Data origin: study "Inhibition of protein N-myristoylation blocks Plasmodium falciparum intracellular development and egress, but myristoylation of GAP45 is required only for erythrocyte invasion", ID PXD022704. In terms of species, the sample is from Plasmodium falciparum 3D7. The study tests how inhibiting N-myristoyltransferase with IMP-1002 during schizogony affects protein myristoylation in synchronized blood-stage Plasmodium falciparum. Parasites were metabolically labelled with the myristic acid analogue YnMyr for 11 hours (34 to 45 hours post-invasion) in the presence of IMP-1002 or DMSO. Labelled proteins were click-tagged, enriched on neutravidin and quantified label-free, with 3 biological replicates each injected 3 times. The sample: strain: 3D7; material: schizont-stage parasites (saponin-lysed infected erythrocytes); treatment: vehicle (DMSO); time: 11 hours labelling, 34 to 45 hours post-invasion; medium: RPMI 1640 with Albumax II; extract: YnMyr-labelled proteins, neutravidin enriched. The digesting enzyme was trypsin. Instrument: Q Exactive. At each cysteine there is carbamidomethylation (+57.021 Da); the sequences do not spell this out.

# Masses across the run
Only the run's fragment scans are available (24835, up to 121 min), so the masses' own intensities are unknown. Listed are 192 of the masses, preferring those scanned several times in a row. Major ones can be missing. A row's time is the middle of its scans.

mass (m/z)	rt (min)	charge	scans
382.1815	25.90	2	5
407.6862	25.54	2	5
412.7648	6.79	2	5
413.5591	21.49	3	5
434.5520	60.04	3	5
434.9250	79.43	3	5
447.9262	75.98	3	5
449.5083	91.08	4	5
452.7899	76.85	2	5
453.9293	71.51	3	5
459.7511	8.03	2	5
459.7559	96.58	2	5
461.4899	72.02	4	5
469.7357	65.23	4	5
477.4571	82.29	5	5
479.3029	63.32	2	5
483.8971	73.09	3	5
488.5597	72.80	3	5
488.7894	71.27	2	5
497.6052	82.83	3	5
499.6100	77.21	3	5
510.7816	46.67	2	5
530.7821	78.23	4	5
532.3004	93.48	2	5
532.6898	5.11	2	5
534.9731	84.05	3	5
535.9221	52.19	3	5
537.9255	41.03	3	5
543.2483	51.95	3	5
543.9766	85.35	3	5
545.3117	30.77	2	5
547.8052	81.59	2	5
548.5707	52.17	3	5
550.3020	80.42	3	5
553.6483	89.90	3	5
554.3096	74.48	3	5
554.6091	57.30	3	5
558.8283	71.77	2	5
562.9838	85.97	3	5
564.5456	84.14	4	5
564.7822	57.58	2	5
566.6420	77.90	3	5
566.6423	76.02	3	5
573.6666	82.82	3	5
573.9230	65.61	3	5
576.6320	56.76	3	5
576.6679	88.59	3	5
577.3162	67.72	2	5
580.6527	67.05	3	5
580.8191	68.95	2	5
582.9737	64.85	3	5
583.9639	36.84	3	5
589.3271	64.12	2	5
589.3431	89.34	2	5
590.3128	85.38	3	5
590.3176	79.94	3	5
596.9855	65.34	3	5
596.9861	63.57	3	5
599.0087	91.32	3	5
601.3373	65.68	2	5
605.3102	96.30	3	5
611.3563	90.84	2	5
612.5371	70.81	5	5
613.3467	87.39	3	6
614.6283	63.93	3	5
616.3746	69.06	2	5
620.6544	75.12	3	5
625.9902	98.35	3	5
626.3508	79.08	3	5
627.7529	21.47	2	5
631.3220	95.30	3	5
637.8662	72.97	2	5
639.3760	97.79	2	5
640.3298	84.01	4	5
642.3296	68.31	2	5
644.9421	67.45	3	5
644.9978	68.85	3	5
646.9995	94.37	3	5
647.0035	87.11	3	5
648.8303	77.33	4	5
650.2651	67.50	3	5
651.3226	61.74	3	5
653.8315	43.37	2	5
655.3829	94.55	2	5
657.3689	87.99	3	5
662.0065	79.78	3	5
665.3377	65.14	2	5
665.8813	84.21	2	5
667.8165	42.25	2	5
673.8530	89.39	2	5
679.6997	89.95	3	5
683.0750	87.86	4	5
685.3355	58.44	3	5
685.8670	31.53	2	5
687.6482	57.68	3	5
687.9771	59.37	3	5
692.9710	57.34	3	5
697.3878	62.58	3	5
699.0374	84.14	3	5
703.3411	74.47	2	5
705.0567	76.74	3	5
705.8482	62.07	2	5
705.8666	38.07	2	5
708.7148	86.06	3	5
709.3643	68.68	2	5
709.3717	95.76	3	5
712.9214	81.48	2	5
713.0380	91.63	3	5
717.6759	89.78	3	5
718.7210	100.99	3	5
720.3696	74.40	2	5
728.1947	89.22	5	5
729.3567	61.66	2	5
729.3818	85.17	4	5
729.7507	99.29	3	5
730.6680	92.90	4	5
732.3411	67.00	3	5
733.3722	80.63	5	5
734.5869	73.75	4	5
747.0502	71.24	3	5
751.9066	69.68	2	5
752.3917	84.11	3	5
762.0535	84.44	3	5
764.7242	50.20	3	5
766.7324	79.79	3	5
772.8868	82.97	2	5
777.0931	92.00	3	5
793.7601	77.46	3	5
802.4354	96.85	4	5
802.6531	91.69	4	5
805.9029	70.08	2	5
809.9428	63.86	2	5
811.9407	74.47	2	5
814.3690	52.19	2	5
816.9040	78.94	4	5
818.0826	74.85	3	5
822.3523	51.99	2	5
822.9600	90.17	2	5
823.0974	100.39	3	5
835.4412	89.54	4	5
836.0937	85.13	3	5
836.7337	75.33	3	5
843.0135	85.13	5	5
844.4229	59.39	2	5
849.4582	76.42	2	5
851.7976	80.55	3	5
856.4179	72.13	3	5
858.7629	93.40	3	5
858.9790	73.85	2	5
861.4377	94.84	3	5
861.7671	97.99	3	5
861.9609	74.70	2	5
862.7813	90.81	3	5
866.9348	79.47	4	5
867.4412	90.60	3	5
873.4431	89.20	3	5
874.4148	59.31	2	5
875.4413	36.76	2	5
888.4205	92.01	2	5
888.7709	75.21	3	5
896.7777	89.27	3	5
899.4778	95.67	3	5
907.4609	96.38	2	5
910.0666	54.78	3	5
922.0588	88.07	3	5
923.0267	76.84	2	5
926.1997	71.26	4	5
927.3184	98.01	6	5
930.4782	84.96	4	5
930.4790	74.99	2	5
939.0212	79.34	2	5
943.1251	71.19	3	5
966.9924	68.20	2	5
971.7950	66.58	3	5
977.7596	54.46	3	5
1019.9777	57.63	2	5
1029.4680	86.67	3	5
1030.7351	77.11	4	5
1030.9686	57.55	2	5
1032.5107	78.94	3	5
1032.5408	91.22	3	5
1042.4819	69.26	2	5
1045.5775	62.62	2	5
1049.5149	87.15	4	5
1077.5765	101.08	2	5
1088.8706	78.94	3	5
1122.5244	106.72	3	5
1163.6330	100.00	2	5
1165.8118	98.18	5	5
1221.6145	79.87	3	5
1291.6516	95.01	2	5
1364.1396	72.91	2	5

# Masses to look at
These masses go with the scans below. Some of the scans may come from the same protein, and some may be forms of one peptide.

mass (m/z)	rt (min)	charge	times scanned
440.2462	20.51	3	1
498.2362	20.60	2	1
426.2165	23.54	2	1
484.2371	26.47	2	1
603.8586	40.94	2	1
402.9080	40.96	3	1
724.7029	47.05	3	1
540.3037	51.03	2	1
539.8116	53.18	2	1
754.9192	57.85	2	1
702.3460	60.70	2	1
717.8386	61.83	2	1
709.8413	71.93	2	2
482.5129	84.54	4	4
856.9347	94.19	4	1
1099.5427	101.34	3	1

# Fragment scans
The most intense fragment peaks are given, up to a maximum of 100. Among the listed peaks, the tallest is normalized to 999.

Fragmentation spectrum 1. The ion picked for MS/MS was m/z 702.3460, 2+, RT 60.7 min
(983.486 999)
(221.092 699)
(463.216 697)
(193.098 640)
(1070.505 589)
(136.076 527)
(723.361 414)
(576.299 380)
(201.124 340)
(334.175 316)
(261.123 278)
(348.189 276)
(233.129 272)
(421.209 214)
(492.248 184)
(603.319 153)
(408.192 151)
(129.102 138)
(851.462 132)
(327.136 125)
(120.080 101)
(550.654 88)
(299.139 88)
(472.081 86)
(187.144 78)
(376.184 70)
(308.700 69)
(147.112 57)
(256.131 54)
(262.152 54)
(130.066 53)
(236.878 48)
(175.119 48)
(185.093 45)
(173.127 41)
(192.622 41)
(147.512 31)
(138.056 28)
Matched peaks: 983.486 [y8], 221.092 [b2], 463.216 [y4], 193.098 [a2], 1070.505 [y9], 136.076 [immonium Y], 723.361 [y6], 576.299 [y5], 201.124 [internal IS], 334.175 [b3], 261.123 [internal PY], 348.189 [y3], 233.129 [internal PY-CO], 421.209 [b4], 492.248 [y8(2+)], 408.192 [internal PYF], 129.102 [y1-H2O], 120.080 [immonium F], 376.184 [internal FIN[+0.9840]], 147.112 [y1], 185.093 [internal SP], 173.127 [internal IS-CO]
Proposed peptide: GYISPYFIN[+0.9840]NSK (98%)
From: Heat shock protein 60 (PF3D7_1015600, Q8IJN9)

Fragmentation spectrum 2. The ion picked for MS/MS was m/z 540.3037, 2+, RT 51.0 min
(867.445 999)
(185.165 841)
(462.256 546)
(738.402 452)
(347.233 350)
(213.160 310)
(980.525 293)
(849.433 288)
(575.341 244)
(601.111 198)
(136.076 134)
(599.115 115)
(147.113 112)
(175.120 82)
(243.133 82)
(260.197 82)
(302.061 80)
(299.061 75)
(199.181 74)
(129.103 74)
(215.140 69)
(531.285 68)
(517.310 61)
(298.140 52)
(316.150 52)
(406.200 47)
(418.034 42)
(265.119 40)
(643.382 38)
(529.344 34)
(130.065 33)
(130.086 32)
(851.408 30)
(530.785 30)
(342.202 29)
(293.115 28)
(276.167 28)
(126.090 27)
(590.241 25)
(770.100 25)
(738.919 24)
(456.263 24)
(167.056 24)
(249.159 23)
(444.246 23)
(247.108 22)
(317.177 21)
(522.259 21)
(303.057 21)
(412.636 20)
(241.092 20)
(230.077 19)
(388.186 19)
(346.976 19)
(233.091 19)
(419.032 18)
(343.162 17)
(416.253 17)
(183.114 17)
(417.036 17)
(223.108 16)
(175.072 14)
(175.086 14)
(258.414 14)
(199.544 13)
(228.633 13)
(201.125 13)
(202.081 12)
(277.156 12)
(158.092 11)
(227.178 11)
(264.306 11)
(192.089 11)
Matched peaks: 867.445 [y7], 185.165 [a2], 462.256 [y4], 738.402 [y6], 347.233 [y3], 213.160 [b2], 980.525 [y8], 849.433 [y7-H2O], 575.341 [y5], 136.076 [immonium Y], 147.113 [y1], 243.133 [internal LE], 260.197 [y2], 129.103 [y1-H2O], 215.140 [internal LE-CO], 298.140 [internal LN[+0.9840]S-H2O], 316.150 [internal LN[+0.9840]S], 406.200 [internal LEY], 265.119 [internal EY-CO], 130.086 [y1-NH3], 342.202 [b3], 293.115 [internal EY], 249.159 [internal YL-CO], 444.246 [y4-H2O], 388.186 [internal LEY-H2O], 183.114 [internal SI-H2O], 201.125 [internal SI], 277.156 [internal YL]
Proposed peptide: VLEYLN[+0.9840]SIK (99%)
From: Heat shock protein 60 (PF3D7_1015600, Q8IJN9)

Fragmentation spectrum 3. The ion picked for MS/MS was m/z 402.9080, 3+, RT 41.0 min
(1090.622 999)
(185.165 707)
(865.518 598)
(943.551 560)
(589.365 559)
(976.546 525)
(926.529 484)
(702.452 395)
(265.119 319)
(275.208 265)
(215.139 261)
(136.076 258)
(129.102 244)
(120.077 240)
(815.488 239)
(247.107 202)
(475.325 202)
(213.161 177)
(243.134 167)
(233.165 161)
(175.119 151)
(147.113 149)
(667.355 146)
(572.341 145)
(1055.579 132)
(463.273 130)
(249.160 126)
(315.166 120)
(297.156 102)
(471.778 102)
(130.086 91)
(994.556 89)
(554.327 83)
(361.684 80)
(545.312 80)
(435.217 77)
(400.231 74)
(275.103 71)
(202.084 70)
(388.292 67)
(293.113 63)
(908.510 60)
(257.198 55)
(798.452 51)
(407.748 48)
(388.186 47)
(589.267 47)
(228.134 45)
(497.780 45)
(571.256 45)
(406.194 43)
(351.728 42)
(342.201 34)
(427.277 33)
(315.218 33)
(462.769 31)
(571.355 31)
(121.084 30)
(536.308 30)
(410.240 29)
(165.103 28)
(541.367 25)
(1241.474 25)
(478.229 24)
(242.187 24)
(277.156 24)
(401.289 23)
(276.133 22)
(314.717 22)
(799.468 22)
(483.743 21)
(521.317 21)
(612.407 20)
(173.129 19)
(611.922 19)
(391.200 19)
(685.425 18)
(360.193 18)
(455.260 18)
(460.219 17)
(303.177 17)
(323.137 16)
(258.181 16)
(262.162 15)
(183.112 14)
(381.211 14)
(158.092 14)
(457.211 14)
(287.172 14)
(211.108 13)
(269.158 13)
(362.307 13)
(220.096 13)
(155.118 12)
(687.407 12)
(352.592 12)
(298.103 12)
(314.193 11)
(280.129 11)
Relative to scan 2, this peptide measures about 127.11 Da heavier. The peaks in common include scan 2's b2, b3 and y1. Shifted by that mass: that scan's y4 to 589.365 (y5 here), y5 to 702.452 (y6 here), y6 to 865.518 (y7 here), y7 to 994.556 (y8 here).
Matched peaks: 1090.622 [y9-NH3], 185.165 [a2], 865.518 [y7], 589.365 [y5], 976.546 [y8-H2O], 702.452 [y6], 265.119 [internal EY-CO], 275.208 [y2], 215.139 [internal LE-CO], 136.076 [immonium Y], 129.102 [y1-H2O], 475.325 [y4], 213.161 [b2], 243.134 [internal LE], 147.113 [y1], 572.341 [y5-NH3], 249.160 [internal YL-CO], 315.166 [internal LNS], 297.156 [internal LNS-H2O], 130.086 [y1-NH3], 994.556 [y8], 554.327 [y9(2+)], 545.312 [y9-H2O(2+)], 275.103 [internal EY-H2O], 202.084 [internal NS], 388.292 [y3], 293.113 [internal EY], 257.198 [y2-H2O], 228.134 [internal LN], 497.780 [y8(2+)], 351.728 [y6(2+)], 342.201 [b3], 571.355 [y5-H2O], 478.229 [internal YLNS], 242.187 [internal IK], 277.156 [internal YL], 391.200 [internal YLN], 685.425 [y6-NH3], 258.181 [y2-NH3]
Proposed peptide: VLEYLNSIKK (99%)
From: Heat shock protein 60 (PF3D7_1015600, Q8IJN9)

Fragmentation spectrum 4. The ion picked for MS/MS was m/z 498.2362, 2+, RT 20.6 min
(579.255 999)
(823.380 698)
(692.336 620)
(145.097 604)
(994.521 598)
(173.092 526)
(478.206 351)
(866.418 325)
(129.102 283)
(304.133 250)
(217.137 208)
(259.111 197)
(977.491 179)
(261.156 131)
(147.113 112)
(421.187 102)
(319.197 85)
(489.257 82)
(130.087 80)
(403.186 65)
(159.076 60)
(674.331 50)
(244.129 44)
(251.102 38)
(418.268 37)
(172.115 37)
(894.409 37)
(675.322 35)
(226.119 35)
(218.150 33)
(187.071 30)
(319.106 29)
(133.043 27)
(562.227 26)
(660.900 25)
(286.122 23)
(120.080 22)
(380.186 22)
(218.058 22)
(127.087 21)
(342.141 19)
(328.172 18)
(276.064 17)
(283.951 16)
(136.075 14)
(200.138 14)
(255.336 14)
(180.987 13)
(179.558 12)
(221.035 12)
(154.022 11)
Matched peaks: 579.255 [y5], 823.380 [y7], 692.336 [y6], 145.097 [a2], 173.092 [b2], 478.206 [y4], 129.102 [y1-H2O], 304.133 [b3], 261.156 [y2], 147.113 [y1], 421.187 [y3], 130.087 [y1-NH3], 403.186 [y7-H2O(2+)], 159.076 [internal TG], 674.331 [y6-H2O], 244.129 [y2-NH3], 894.409 [y8], 319.106 [internal TGC], 133.043 [immonium C(cam)], 562.227 [y5-NH3], 286.122 [b3-H2O], 218.058 [internal GC]
Proposed peptide: TAMLTGCNK (99%)
From: Heat shock protein 60 (PF3D7_1015600, Q8IJN9)

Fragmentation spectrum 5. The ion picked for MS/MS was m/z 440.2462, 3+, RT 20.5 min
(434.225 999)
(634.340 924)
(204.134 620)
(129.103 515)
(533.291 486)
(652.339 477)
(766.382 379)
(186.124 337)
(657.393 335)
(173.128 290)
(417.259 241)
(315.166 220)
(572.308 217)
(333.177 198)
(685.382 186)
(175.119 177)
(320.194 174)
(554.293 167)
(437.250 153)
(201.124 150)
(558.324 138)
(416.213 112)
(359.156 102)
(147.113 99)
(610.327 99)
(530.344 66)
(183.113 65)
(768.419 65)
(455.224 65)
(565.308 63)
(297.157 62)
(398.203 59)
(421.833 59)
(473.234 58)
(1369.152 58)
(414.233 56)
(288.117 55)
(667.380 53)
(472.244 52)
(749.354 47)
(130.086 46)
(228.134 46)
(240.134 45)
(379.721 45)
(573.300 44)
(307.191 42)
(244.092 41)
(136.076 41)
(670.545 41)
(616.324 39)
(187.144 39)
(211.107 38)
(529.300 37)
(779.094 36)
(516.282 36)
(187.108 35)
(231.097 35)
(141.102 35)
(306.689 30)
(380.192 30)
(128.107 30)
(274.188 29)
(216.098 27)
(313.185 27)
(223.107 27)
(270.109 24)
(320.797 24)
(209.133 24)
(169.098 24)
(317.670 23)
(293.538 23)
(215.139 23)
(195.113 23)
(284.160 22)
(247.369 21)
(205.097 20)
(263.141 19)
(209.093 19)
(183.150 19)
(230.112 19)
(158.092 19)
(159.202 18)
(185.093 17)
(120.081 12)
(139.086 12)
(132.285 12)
Matched peaks: 434.225 [y4], 634.340 [y6], 204.134 [y2], 129.103 [a2], 533.291 [y5], 186.124 [y2-H2O], 657.393 [a7], 173.128 [internal TV-CO], 315.166 [y3-H2O], 572.308 [b6], 333.177 [y3], 685.382 [b7], 554.293 [b6-H2O], 201.124 [internal TV], 416.213 [y4-H2O], 147.113 [y1], 610.327 [y12(2+)], 183.113 [internal TV-H2O], 768.419 [b8-H2O], 414.233 [b4], 288.117 [internal EGT], 667.380 [b7-H2O], 130.086 [y1-NH3], 573.300 [y11-NH3(2+)], 616.324 [y6-H2O], 187.144 [internal TI-CO], 187.108 [y2-NH3], 231.097 [internal TE], 270.109 [internal EGT-H2O], 317.670 [y6(2+)], 215.139 [internal TI], 139.086 [b2-H2O]
Proposed peptide: VGKEGTITVTEGK (99%)
From: Heat shock protein 60 (PF3D7_1015600, Q8IJN9)
Another precursor seems to contribute: INSQYVR (2+, m/z 440.24): 175.119 [y1], 228.134 [b2], 274.188 [y2], 437.250 [y3], 565.308 [y4], 652.339 [y5], 766.382 [y6]

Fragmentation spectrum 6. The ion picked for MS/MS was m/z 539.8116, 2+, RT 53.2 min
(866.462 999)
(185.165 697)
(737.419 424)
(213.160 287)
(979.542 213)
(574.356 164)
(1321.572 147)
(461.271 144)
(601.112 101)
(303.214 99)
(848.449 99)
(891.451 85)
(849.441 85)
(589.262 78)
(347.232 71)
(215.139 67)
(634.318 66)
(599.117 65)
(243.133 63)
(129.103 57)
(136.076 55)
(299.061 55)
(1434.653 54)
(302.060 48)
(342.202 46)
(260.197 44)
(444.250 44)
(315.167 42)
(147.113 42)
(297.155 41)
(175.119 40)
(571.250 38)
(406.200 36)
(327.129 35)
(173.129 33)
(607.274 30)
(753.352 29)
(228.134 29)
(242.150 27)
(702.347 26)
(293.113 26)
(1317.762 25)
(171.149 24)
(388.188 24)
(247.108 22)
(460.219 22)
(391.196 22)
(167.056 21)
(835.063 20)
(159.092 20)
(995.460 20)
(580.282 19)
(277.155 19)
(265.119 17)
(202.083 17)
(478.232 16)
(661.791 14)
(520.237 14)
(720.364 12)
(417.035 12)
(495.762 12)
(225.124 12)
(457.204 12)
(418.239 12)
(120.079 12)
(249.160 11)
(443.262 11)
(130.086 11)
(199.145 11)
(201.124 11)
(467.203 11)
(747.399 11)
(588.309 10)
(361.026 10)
Relative to scan 2, this peptide measures about 0.98 Da lighter. Shared peaks include scan 2's b2, b3, y1, y2 and y3. Moved by the same mass: that scan's y4 to 461.271, y5 to 574.356, y6 to 737.419, y7 to 866.462, y8 to 979.542.
Matched peaks: 866.462 [y7], 185.165 [a2], 737.419 [y6], 213.160 [b2], 979.542 [y8], 574.356 [y5], 461.271 [y4], 848.449 [y7-H2O], 849.441 [y7-NH3], 347.232 [y3], 215.139 [internal LE-CO], 243.133 [internal LE], 129.103 [y1-H2O], 136.076 [immonium Y], 342.202 [b3], 260.197 [y2], 444.250 [y4-NH3], 315.167 [internal LNS], 147.113 [y1], 297.155 [internal LNS-H2O], 406.200 [internal LEY], 173.129 [internal SI-CO], 228.134 [internal LN], 293.113 [internal EY], 388.188 [internal LEY-H2O], 391.196 [internal YLN], 277.155 [internal YL], 265.119 [internal EY-CO], 202.083 [internal NS], 478.232 [internal YLNS], 520.237 [internal EYLN], 225.124 [internal LE-H2O], 249.160 [internal YL-CO], 443.262 [y4-H2O], 130.086 [y1-NH3], 201.124 [internal SI]
Proposed peptide: VLEYLNSIK (99%)
From: Heat shock protein 60 (PF3D7_1015600, Q8IJN9)
Another precursor seems to contribute: LQYHMANHPNDIAVVVGSITDDKR (5+, m/z 539.48): 175.119 [y1], 242.150 [b2], 303.214 [y2], 418.239 [y3], 634.318 [y5], 747.399 [y6], 891.451 [y8], 1321.572 [b11], 1434.653 [b12]

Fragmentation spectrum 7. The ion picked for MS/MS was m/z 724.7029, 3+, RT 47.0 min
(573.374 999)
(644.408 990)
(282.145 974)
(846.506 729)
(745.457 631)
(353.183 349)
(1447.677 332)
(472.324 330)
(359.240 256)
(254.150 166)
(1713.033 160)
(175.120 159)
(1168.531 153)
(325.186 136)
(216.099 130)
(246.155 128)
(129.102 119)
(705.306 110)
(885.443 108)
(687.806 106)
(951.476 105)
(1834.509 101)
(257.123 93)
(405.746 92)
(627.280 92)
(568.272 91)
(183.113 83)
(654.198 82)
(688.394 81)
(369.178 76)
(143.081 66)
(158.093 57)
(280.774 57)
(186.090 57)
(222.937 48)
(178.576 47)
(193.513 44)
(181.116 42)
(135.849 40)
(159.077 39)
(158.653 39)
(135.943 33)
Matched peaks: 573.374 [y5], 644.408 [y6], 282.145 [b3], 846.506 [y8], 745.457 [y7], 353.183 [b4], 472.324 [y4], 359.240 [y3], 254.150 [a3], 175.120 [y1], 1168.531 [b12], 325.186 [a4], 216.099 [internal NT], 246.155 [y2], 257.123 [internal AAN], 568.272 [b6], 183.113 [a2], 143.081 [internal AA], 158.093 [y1-NH3], 186.090 [internal AN], 159.077 [internal GT]
Proposed peptide: [-17.0265]-QVAANTNDKAGDGTTTATILAR (99%)
From: Heat shock protein 60 (PF3D7_1015600, Q8IJN9)

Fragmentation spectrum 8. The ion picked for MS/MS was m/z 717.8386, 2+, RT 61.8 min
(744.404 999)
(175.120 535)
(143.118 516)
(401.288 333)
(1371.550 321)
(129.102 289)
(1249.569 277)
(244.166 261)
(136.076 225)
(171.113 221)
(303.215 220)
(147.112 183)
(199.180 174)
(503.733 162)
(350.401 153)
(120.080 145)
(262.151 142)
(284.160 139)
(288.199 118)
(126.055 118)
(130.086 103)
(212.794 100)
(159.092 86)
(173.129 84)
Matched peaks: 744.404 [y6], 175.120 [y1], 143.118 [a2], 401.288 [y3], 171.113 [b2], 288.199 [y2]
Proposed peptide: AVDSGM[+15.9949]NPMDLLR (90%)
From: Heat shock protein 60 (PF3D7_1015600, Q8IJN9)

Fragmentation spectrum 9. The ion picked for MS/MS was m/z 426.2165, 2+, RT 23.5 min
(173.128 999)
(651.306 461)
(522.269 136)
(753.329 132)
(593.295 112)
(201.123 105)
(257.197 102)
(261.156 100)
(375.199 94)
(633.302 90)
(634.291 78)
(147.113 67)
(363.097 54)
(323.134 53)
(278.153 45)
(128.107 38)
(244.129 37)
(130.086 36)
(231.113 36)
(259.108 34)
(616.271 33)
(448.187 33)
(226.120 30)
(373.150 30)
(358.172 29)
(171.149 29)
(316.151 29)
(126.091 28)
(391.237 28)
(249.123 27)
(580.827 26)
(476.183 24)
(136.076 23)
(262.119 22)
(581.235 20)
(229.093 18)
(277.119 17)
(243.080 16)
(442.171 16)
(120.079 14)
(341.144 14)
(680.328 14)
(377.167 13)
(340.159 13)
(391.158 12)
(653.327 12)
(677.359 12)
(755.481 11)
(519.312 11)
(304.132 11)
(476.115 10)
Matched peaks: 173.128 [a2], 651.306 [y5], 522.269 [y4], 201.123 [b2], 261.156 [y2], 375.199 [y3], 633.302 [y5-H2O], 147.113 [y1], 244.129 [y2-NH3], 130.086 [y1-NH3], 259.108 [internal EF-H2O], 373.150 [internal EFN-H2O], 358.172 [y3-NH3], 249.123 [internal EF-CO], 262.119 [internal FN], 229.093 [internal NN], 277.119 [internal EF], 120.079 [immonium F], 391.158 [internal EFN]
Proposed peptide: SIEFNNK (90%)
From: Heat shock protein 60 (PF3D7_1015600, Q8IJN9)

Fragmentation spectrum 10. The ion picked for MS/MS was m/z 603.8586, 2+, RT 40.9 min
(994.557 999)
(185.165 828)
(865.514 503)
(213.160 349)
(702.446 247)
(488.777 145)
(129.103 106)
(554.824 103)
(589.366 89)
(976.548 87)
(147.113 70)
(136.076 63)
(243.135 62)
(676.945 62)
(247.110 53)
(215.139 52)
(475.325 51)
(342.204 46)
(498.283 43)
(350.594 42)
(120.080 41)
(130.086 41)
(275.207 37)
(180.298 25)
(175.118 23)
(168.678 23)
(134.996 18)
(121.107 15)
The same neutral mass as scan 3, at another charge and at about the same time. Shared peaks include scan 3's b3, y1, y2, y4, y5, y6, y7 and y8.
Matched peaks: 994.557 [y8], 185.165 [a2], 865.514 [y7], 213.160 [b2], 702.446 [y6], 488.777 [y8-H2O(2+)], 129.103 [y1-H2O], 589.366 [y5], 976.548 [y8-H2O], 147.113 [y1], 136.076 [immonium Y], 243.135 [internal LE], 215.139 [internal LE-CO], 475.325 [y4], 342.204 [b3], 130.086 [y1-NH3], 275.207 [y2]
Proposed peptide: VLEYLNSIKK (99%)
From: Heat shock protein 60 (PF3D7_1015600, Q8IJN9)

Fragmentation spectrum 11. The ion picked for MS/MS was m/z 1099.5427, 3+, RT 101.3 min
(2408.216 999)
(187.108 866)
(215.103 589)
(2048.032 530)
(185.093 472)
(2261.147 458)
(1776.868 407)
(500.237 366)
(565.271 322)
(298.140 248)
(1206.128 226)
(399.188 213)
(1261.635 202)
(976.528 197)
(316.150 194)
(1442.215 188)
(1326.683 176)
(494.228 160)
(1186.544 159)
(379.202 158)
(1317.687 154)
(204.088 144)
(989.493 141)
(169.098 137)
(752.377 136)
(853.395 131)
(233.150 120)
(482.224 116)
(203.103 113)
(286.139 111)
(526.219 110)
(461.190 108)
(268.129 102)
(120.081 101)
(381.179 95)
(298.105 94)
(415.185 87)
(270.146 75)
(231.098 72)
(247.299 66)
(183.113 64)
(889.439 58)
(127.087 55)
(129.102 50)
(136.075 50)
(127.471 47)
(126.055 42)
Matched peaks: 2408.216 [y23], 187.108 [a2], 215.103 [b2], 2048.032 [y20], 185.093 [internal TT-H2O], 2261.147 [y22], 1776.868 [y17], 500.237 [b5-H2O], 565.271 [y5], 298.140 [b3-H2O], 399.188 [b4-H2O], 316.150 [b3], 494.228 [y4], 379.202 [y3], 203.103 [internal TT], 461.190 [internal TTEE], 120.081 [immonium F], 231.098 [internal TE], 129.102 [y1-H2O]
Proposed peptide: DVTTTEEIFNVASISAN[+0.9840]GDKNIGQLIADTMK (60%); DVTTTEEIFNVASISANGDKN[+0.9840]IGQLIADTMK (20%)
From: Heat shock protein 60 (PF3D7_1015600, Q8IJN9), if the peptide is right

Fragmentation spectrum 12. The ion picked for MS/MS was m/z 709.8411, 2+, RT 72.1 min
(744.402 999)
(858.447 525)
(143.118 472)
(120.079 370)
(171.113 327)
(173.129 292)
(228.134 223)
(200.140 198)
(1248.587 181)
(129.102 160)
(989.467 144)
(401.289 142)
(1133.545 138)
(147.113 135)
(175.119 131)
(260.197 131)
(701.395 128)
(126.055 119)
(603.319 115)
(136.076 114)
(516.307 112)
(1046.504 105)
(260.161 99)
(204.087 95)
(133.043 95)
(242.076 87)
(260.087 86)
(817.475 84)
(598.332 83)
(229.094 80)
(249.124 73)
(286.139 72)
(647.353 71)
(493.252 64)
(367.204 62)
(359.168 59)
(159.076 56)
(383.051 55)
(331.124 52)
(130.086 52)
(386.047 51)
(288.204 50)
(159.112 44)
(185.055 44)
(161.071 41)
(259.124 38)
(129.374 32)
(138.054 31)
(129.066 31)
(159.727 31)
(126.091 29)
Relative to scan 8, this peptide measures about 16.00 Da lighter. The peaks in common include scan 8's b2, y1, y2, y3 and y6.
Matched peaks: 744.402 [y6], 858.447 [y7], 143.118 [a2], 171.113 [b2], 1248.587 [y11], 401.289 [y3], 1133.545 [y10], 175.119 [y1], 516.307 [y4], 1046.504 [y9], 242.076 [internal DSG-H2O], 260.087 [internal DSG], 286.139 [b3], 647.353 [y5], 288.204 [y2]
Proposed peptide: AVDSGMNPMDLLR (99%)
From: Heat shock protein 60 (PF3D7_1015600, Q8IJN9)

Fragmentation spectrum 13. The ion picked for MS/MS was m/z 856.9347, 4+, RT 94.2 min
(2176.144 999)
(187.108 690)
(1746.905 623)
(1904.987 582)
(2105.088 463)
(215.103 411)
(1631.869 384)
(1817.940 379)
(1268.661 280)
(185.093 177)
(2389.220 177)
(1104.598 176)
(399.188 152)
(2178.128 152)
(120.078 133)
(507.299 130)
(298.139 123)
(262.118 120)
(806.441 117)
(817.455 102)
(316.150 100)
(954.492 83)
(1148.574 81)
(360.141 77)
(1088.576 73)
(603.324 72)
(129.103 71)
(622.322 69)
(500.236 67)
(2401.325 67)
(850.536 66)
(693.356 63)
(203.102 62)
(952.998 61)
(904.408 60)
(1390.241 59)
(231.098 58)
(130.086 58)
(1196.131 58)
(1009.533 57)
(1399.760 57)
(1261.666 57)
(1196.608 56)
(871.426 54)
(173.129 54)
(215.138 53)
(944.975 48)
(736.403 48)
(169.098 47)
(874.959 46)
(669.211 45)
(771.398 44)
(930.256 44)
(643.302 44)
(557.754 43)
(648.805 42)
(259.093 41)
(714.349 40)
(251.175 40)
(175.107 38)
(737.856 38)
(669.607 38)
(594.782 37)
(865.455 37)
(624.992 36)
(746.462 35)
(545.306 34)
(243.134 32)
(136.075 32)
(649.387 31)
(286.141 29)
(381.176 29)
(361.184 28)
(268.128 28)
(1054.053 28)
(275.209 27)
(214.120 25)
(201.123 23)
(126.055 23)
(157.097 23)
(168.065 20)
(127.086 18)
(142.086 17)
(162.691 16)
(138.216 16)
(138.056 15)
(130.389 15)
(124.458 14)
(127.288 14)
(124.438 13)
Matched peaks: 2176.144 [y21], 187.108 [a2], 1746.905 [y16], 1904.987 [y18], 2105.088 [y20], 215.103 [b2], 1631.869 [y15], 1817.940 [y17], 1268.661 [y24(2+)], 185.093 [internal TT-H2O], 2389.220 [y23], 1104.598 [y10], 399.188 [b4-H2O], 120.078 [immonium F], 507.299 [y4], 298.139 [b3-H2O], 262.118 [internal FN], 806.441 [y7], 316.150 [b3], 360.141 [internal TEE], 1088.576 [y21(2+)], 129.103 [y1-H2O], 622.322 [y5], 500.236 [b5-H2O], 693.356 [y6], 203.102 [internal TT], 952.998 [y18(2+)], 231.098 [internal TE], 130.086 [y1-NH3], 1009.533 [y19(2+)], 173.129 [internal VT-CO], 215.138 [internal EI-CO], 259.093 [internal EE], 175.107 [internal TT-CO], 865.455 [y16-NH3(2+)], 243.134 [internal EI], 361.184 [internal FNV], 275.209 [y2], 214.120 [internal NV], 201.123 [internal VT]
Proposed peptide: DVTTTEEIFNVASISAN[+0.9840]GDKNIGQLIADTMKK (90%); DVTTTEEIFNVASISANGDKN[+0.9840]IGQLIADTMKK (5%)
From: Heat shock protein 60 (PF3D7_1015600, Q8IJN9)

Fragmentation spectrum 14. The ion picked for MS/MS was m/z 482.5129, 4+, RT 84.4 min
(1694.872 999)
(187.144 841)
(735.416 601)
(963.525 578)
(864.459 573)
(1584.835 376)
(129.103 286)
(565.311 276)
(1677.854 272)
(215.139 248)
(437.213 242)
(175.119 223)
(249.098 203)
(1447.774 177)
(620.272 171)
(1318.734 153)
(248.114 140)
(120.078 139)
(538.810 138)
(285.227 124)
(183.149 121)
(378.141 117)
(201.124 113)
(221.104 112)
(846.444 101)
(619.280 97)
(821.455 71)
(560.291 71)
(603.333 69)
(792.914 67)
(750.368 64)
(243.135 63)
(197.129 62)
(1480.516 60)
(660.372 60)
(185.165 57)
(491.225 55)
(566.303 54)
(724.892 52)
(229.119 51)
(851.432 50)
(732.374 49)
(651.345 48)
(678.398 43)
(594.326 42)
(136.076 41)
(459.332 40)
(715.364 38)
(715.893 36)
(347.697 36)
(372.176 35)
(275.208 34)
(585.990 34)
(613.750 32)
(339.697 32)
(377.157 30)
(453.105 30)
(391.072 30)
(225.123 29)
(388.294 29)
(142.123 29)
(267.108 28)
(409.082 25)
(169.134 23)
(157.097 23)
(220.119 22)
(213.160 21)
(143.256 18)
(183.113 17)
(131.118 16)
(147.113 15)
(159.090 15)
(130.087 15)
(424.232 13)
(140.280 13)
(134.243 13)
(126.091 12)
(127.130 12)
Matched peaks: 1694.872 [y14-H2O], 187.144 [a2], 735.416 [y6], 963.525 [y8], 864.459 [y7], 1584.835 [y13], 565.311 [y4], 215.139 [b2], 437.213 [y3], 175.119 [y1], 249.098 [internal HE-H2O], 1447.774 [y12], 1318.734 [y11], 120.078 [immonium F], 538.810 [y9(2+)], 201.124 [internal VE-CO], 846.444 [y7-H2O], 603.333 [y10(2+)], 792.914 [y13(2+)], 243.135 [internal EL], 197.129 [b2-H2O], 660.372 [y5-H2O], 185.165 [internal IV-CO], 229.119 [internal VE], 851.432 [b7], 678.398 [y5], 594.326 [y10-H2O(2+)], 715.893 [y12-NH3(2+)], 372.176 [internal ELE], 339.697 [y5(2+)], 225.123 [internal EL-H2O], 267.108 [internal HE], 213.160 [internal IV]
Proposed peptide: TLQHELEIVEGIKFDR (99%)
From: Heat shock protein 60 (PF3D7_1015600, Q8IJN9)

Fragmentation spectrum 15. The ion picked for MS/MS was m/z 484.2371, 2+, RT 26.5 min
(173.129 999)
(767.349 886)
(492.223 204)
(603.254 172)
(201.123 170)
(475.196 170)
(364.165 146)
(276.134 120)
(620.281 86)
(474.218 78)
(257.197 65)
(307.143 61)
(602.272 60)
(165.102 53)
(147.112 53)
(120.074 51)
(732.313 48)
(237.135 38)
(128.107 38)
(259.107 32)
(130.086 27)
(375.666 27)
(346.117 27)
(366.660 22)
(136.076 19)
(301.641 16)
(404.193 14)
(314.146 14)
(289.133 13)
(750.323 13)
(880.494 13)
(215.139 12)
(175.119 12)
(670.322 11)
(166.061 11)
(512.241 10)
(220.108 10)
Matched peaks: 173.129 [a2], 767.349 [y6], 492.223 [y4], 603.254 [y5-NH3], 201.123 [b2], 475.196 [y4-NH3], 364.165 [y3], 276.134 [internal FQ], 620.281 [y5], 307.143 [y2], 147.112 [y1], 130.086 [y1-NH3], 375.666 [y6-NH3(2+)], 346.117 [internal QGC], 404.193 [internal FQQ], 314.146 [internal QQG], 289.133 [y2-H2O], 750.323 [y6-NH3]
Proposed peptide: SIFQQGCK (99%)
From: Heat shock protein 60 (PF3D7_1015600, Q8IJN9)

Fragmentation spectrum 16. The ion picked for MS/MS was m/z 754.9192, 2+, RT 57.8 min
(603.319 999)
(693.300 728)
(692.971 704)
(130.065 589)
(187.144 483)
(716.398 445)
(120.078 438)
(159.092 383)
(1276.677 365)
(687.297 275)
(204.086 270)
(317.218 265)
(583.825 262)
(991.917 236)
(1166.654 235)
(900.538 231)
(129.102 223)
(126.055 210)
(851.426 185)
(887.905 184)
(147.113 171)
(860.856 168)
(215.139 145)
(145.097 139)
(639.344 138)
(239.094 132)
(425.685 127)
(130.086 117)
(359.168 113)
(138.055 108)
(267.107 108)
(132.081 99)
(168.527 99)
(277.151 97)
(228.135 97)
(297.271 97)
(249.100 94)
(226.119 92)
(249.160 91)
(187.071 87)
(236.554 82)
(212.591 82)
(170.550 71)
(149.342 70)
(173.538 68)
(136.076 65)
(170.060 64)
Against scan 14, this peptide measures about 418.20 Da lighter. Recurring here: scan 14's b2 and b7. Moved by the same mass, divided by the ion's charge: scan 14's y4 to 147.113 (y1 here), y6 to 317.218 (y3 here), y11 to 900.538 (y8 here), y13(2+) to 583.825 (y10(2+) here).
Matched peaks: 187.144 [a2], 317.218 [y3], 583.825 [y10(2+)], 900.538 [y8], 129.102 [y1-H2O], 851.426 [b7], 147.113 [y1], 215.139 [b2], 639.344 [y11-NH3(2+)], 130.086 [y1-NH3]
Proposed peptide: TLQHELEIVEGIK (99%)
From: Heat shock protein 60 (PF3D7_1015600, Q8IJN9)

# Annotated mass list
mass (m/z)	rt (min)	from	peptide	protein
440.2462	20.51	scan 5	VGKEGTITVTEGK	Heat shock protein 60 (Q8IJN9)
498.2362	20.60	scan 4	TAMLTGCNK	Heat shock protein 60 (Q8IJN9)
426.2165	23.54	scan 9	SIEFNNK	Heat shock protein 60 (Q8IJN9)
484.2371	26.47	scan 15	SIFQQGCK	Heat shock protein 60 (Q8IJN9)
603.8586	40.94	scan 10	VLEYLNSIKK	Heat shock protein 60 (Q8IJN9)
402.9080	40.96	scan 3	VLEYLNSIKK	Heat shock protein 60 (Q8IJN9)
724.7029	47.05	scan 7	[-17.0265]-QVAANTNDKAGDGTTTATILAR	Heat shock protein 60 (Q8IJN9)
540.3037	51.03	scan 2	VLEYLN[+0.9840]SIK	Heat shock protein 60 (Q8IJN9)
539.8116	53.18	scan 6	VLEYLNSIK	Heat shock protein 60 (Q8IJN9)
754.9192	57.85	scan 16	TLQHELEIVEGIK	Heat shock protein 60 (Q8IJN9)
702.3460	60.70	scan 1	GYISPYFIN[+0.9840]NSK	Heat shock protein 60 (Q8IJN9)
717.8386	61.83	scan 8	AVDSGM[+15.9949]NPMDLLR	Heat shock protein 60 (Q8IJN9)
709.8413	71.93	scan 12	AVDSGMNPMDLLR	Heat shock protein 60 (Q8IJN9)
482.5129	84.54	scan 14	TLQHELEIVEGIKFDR	Heat shock protein 60 (Q8IJN9)
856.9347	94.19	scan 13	DVTTTEEIFNVASISAN[+0.9840]GDKNIGQLIADTMKK (site uncertain)	Heat shock protein 60 (Q8IJN9)
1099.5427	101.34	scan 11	DVTTTEEIFNVASISAN[+0.9840]GDKNIGQLIADTMK (uncertain)	Heat shock protein 60 (Q8IJN9), if the peptide is right

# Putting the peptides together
- Scans 1, 2, 3, 4, 5, 6, 7, 8, 9, 10, 12, 13, 14, 15 and 16: 12 peptides of Heat shock protein 60 (PF3D7_1015600, Q8IJN9). These scans cover residues 43-51, 88-94, 105-147 and 156-238 of its 580 residues. Scan 11 may belong here too.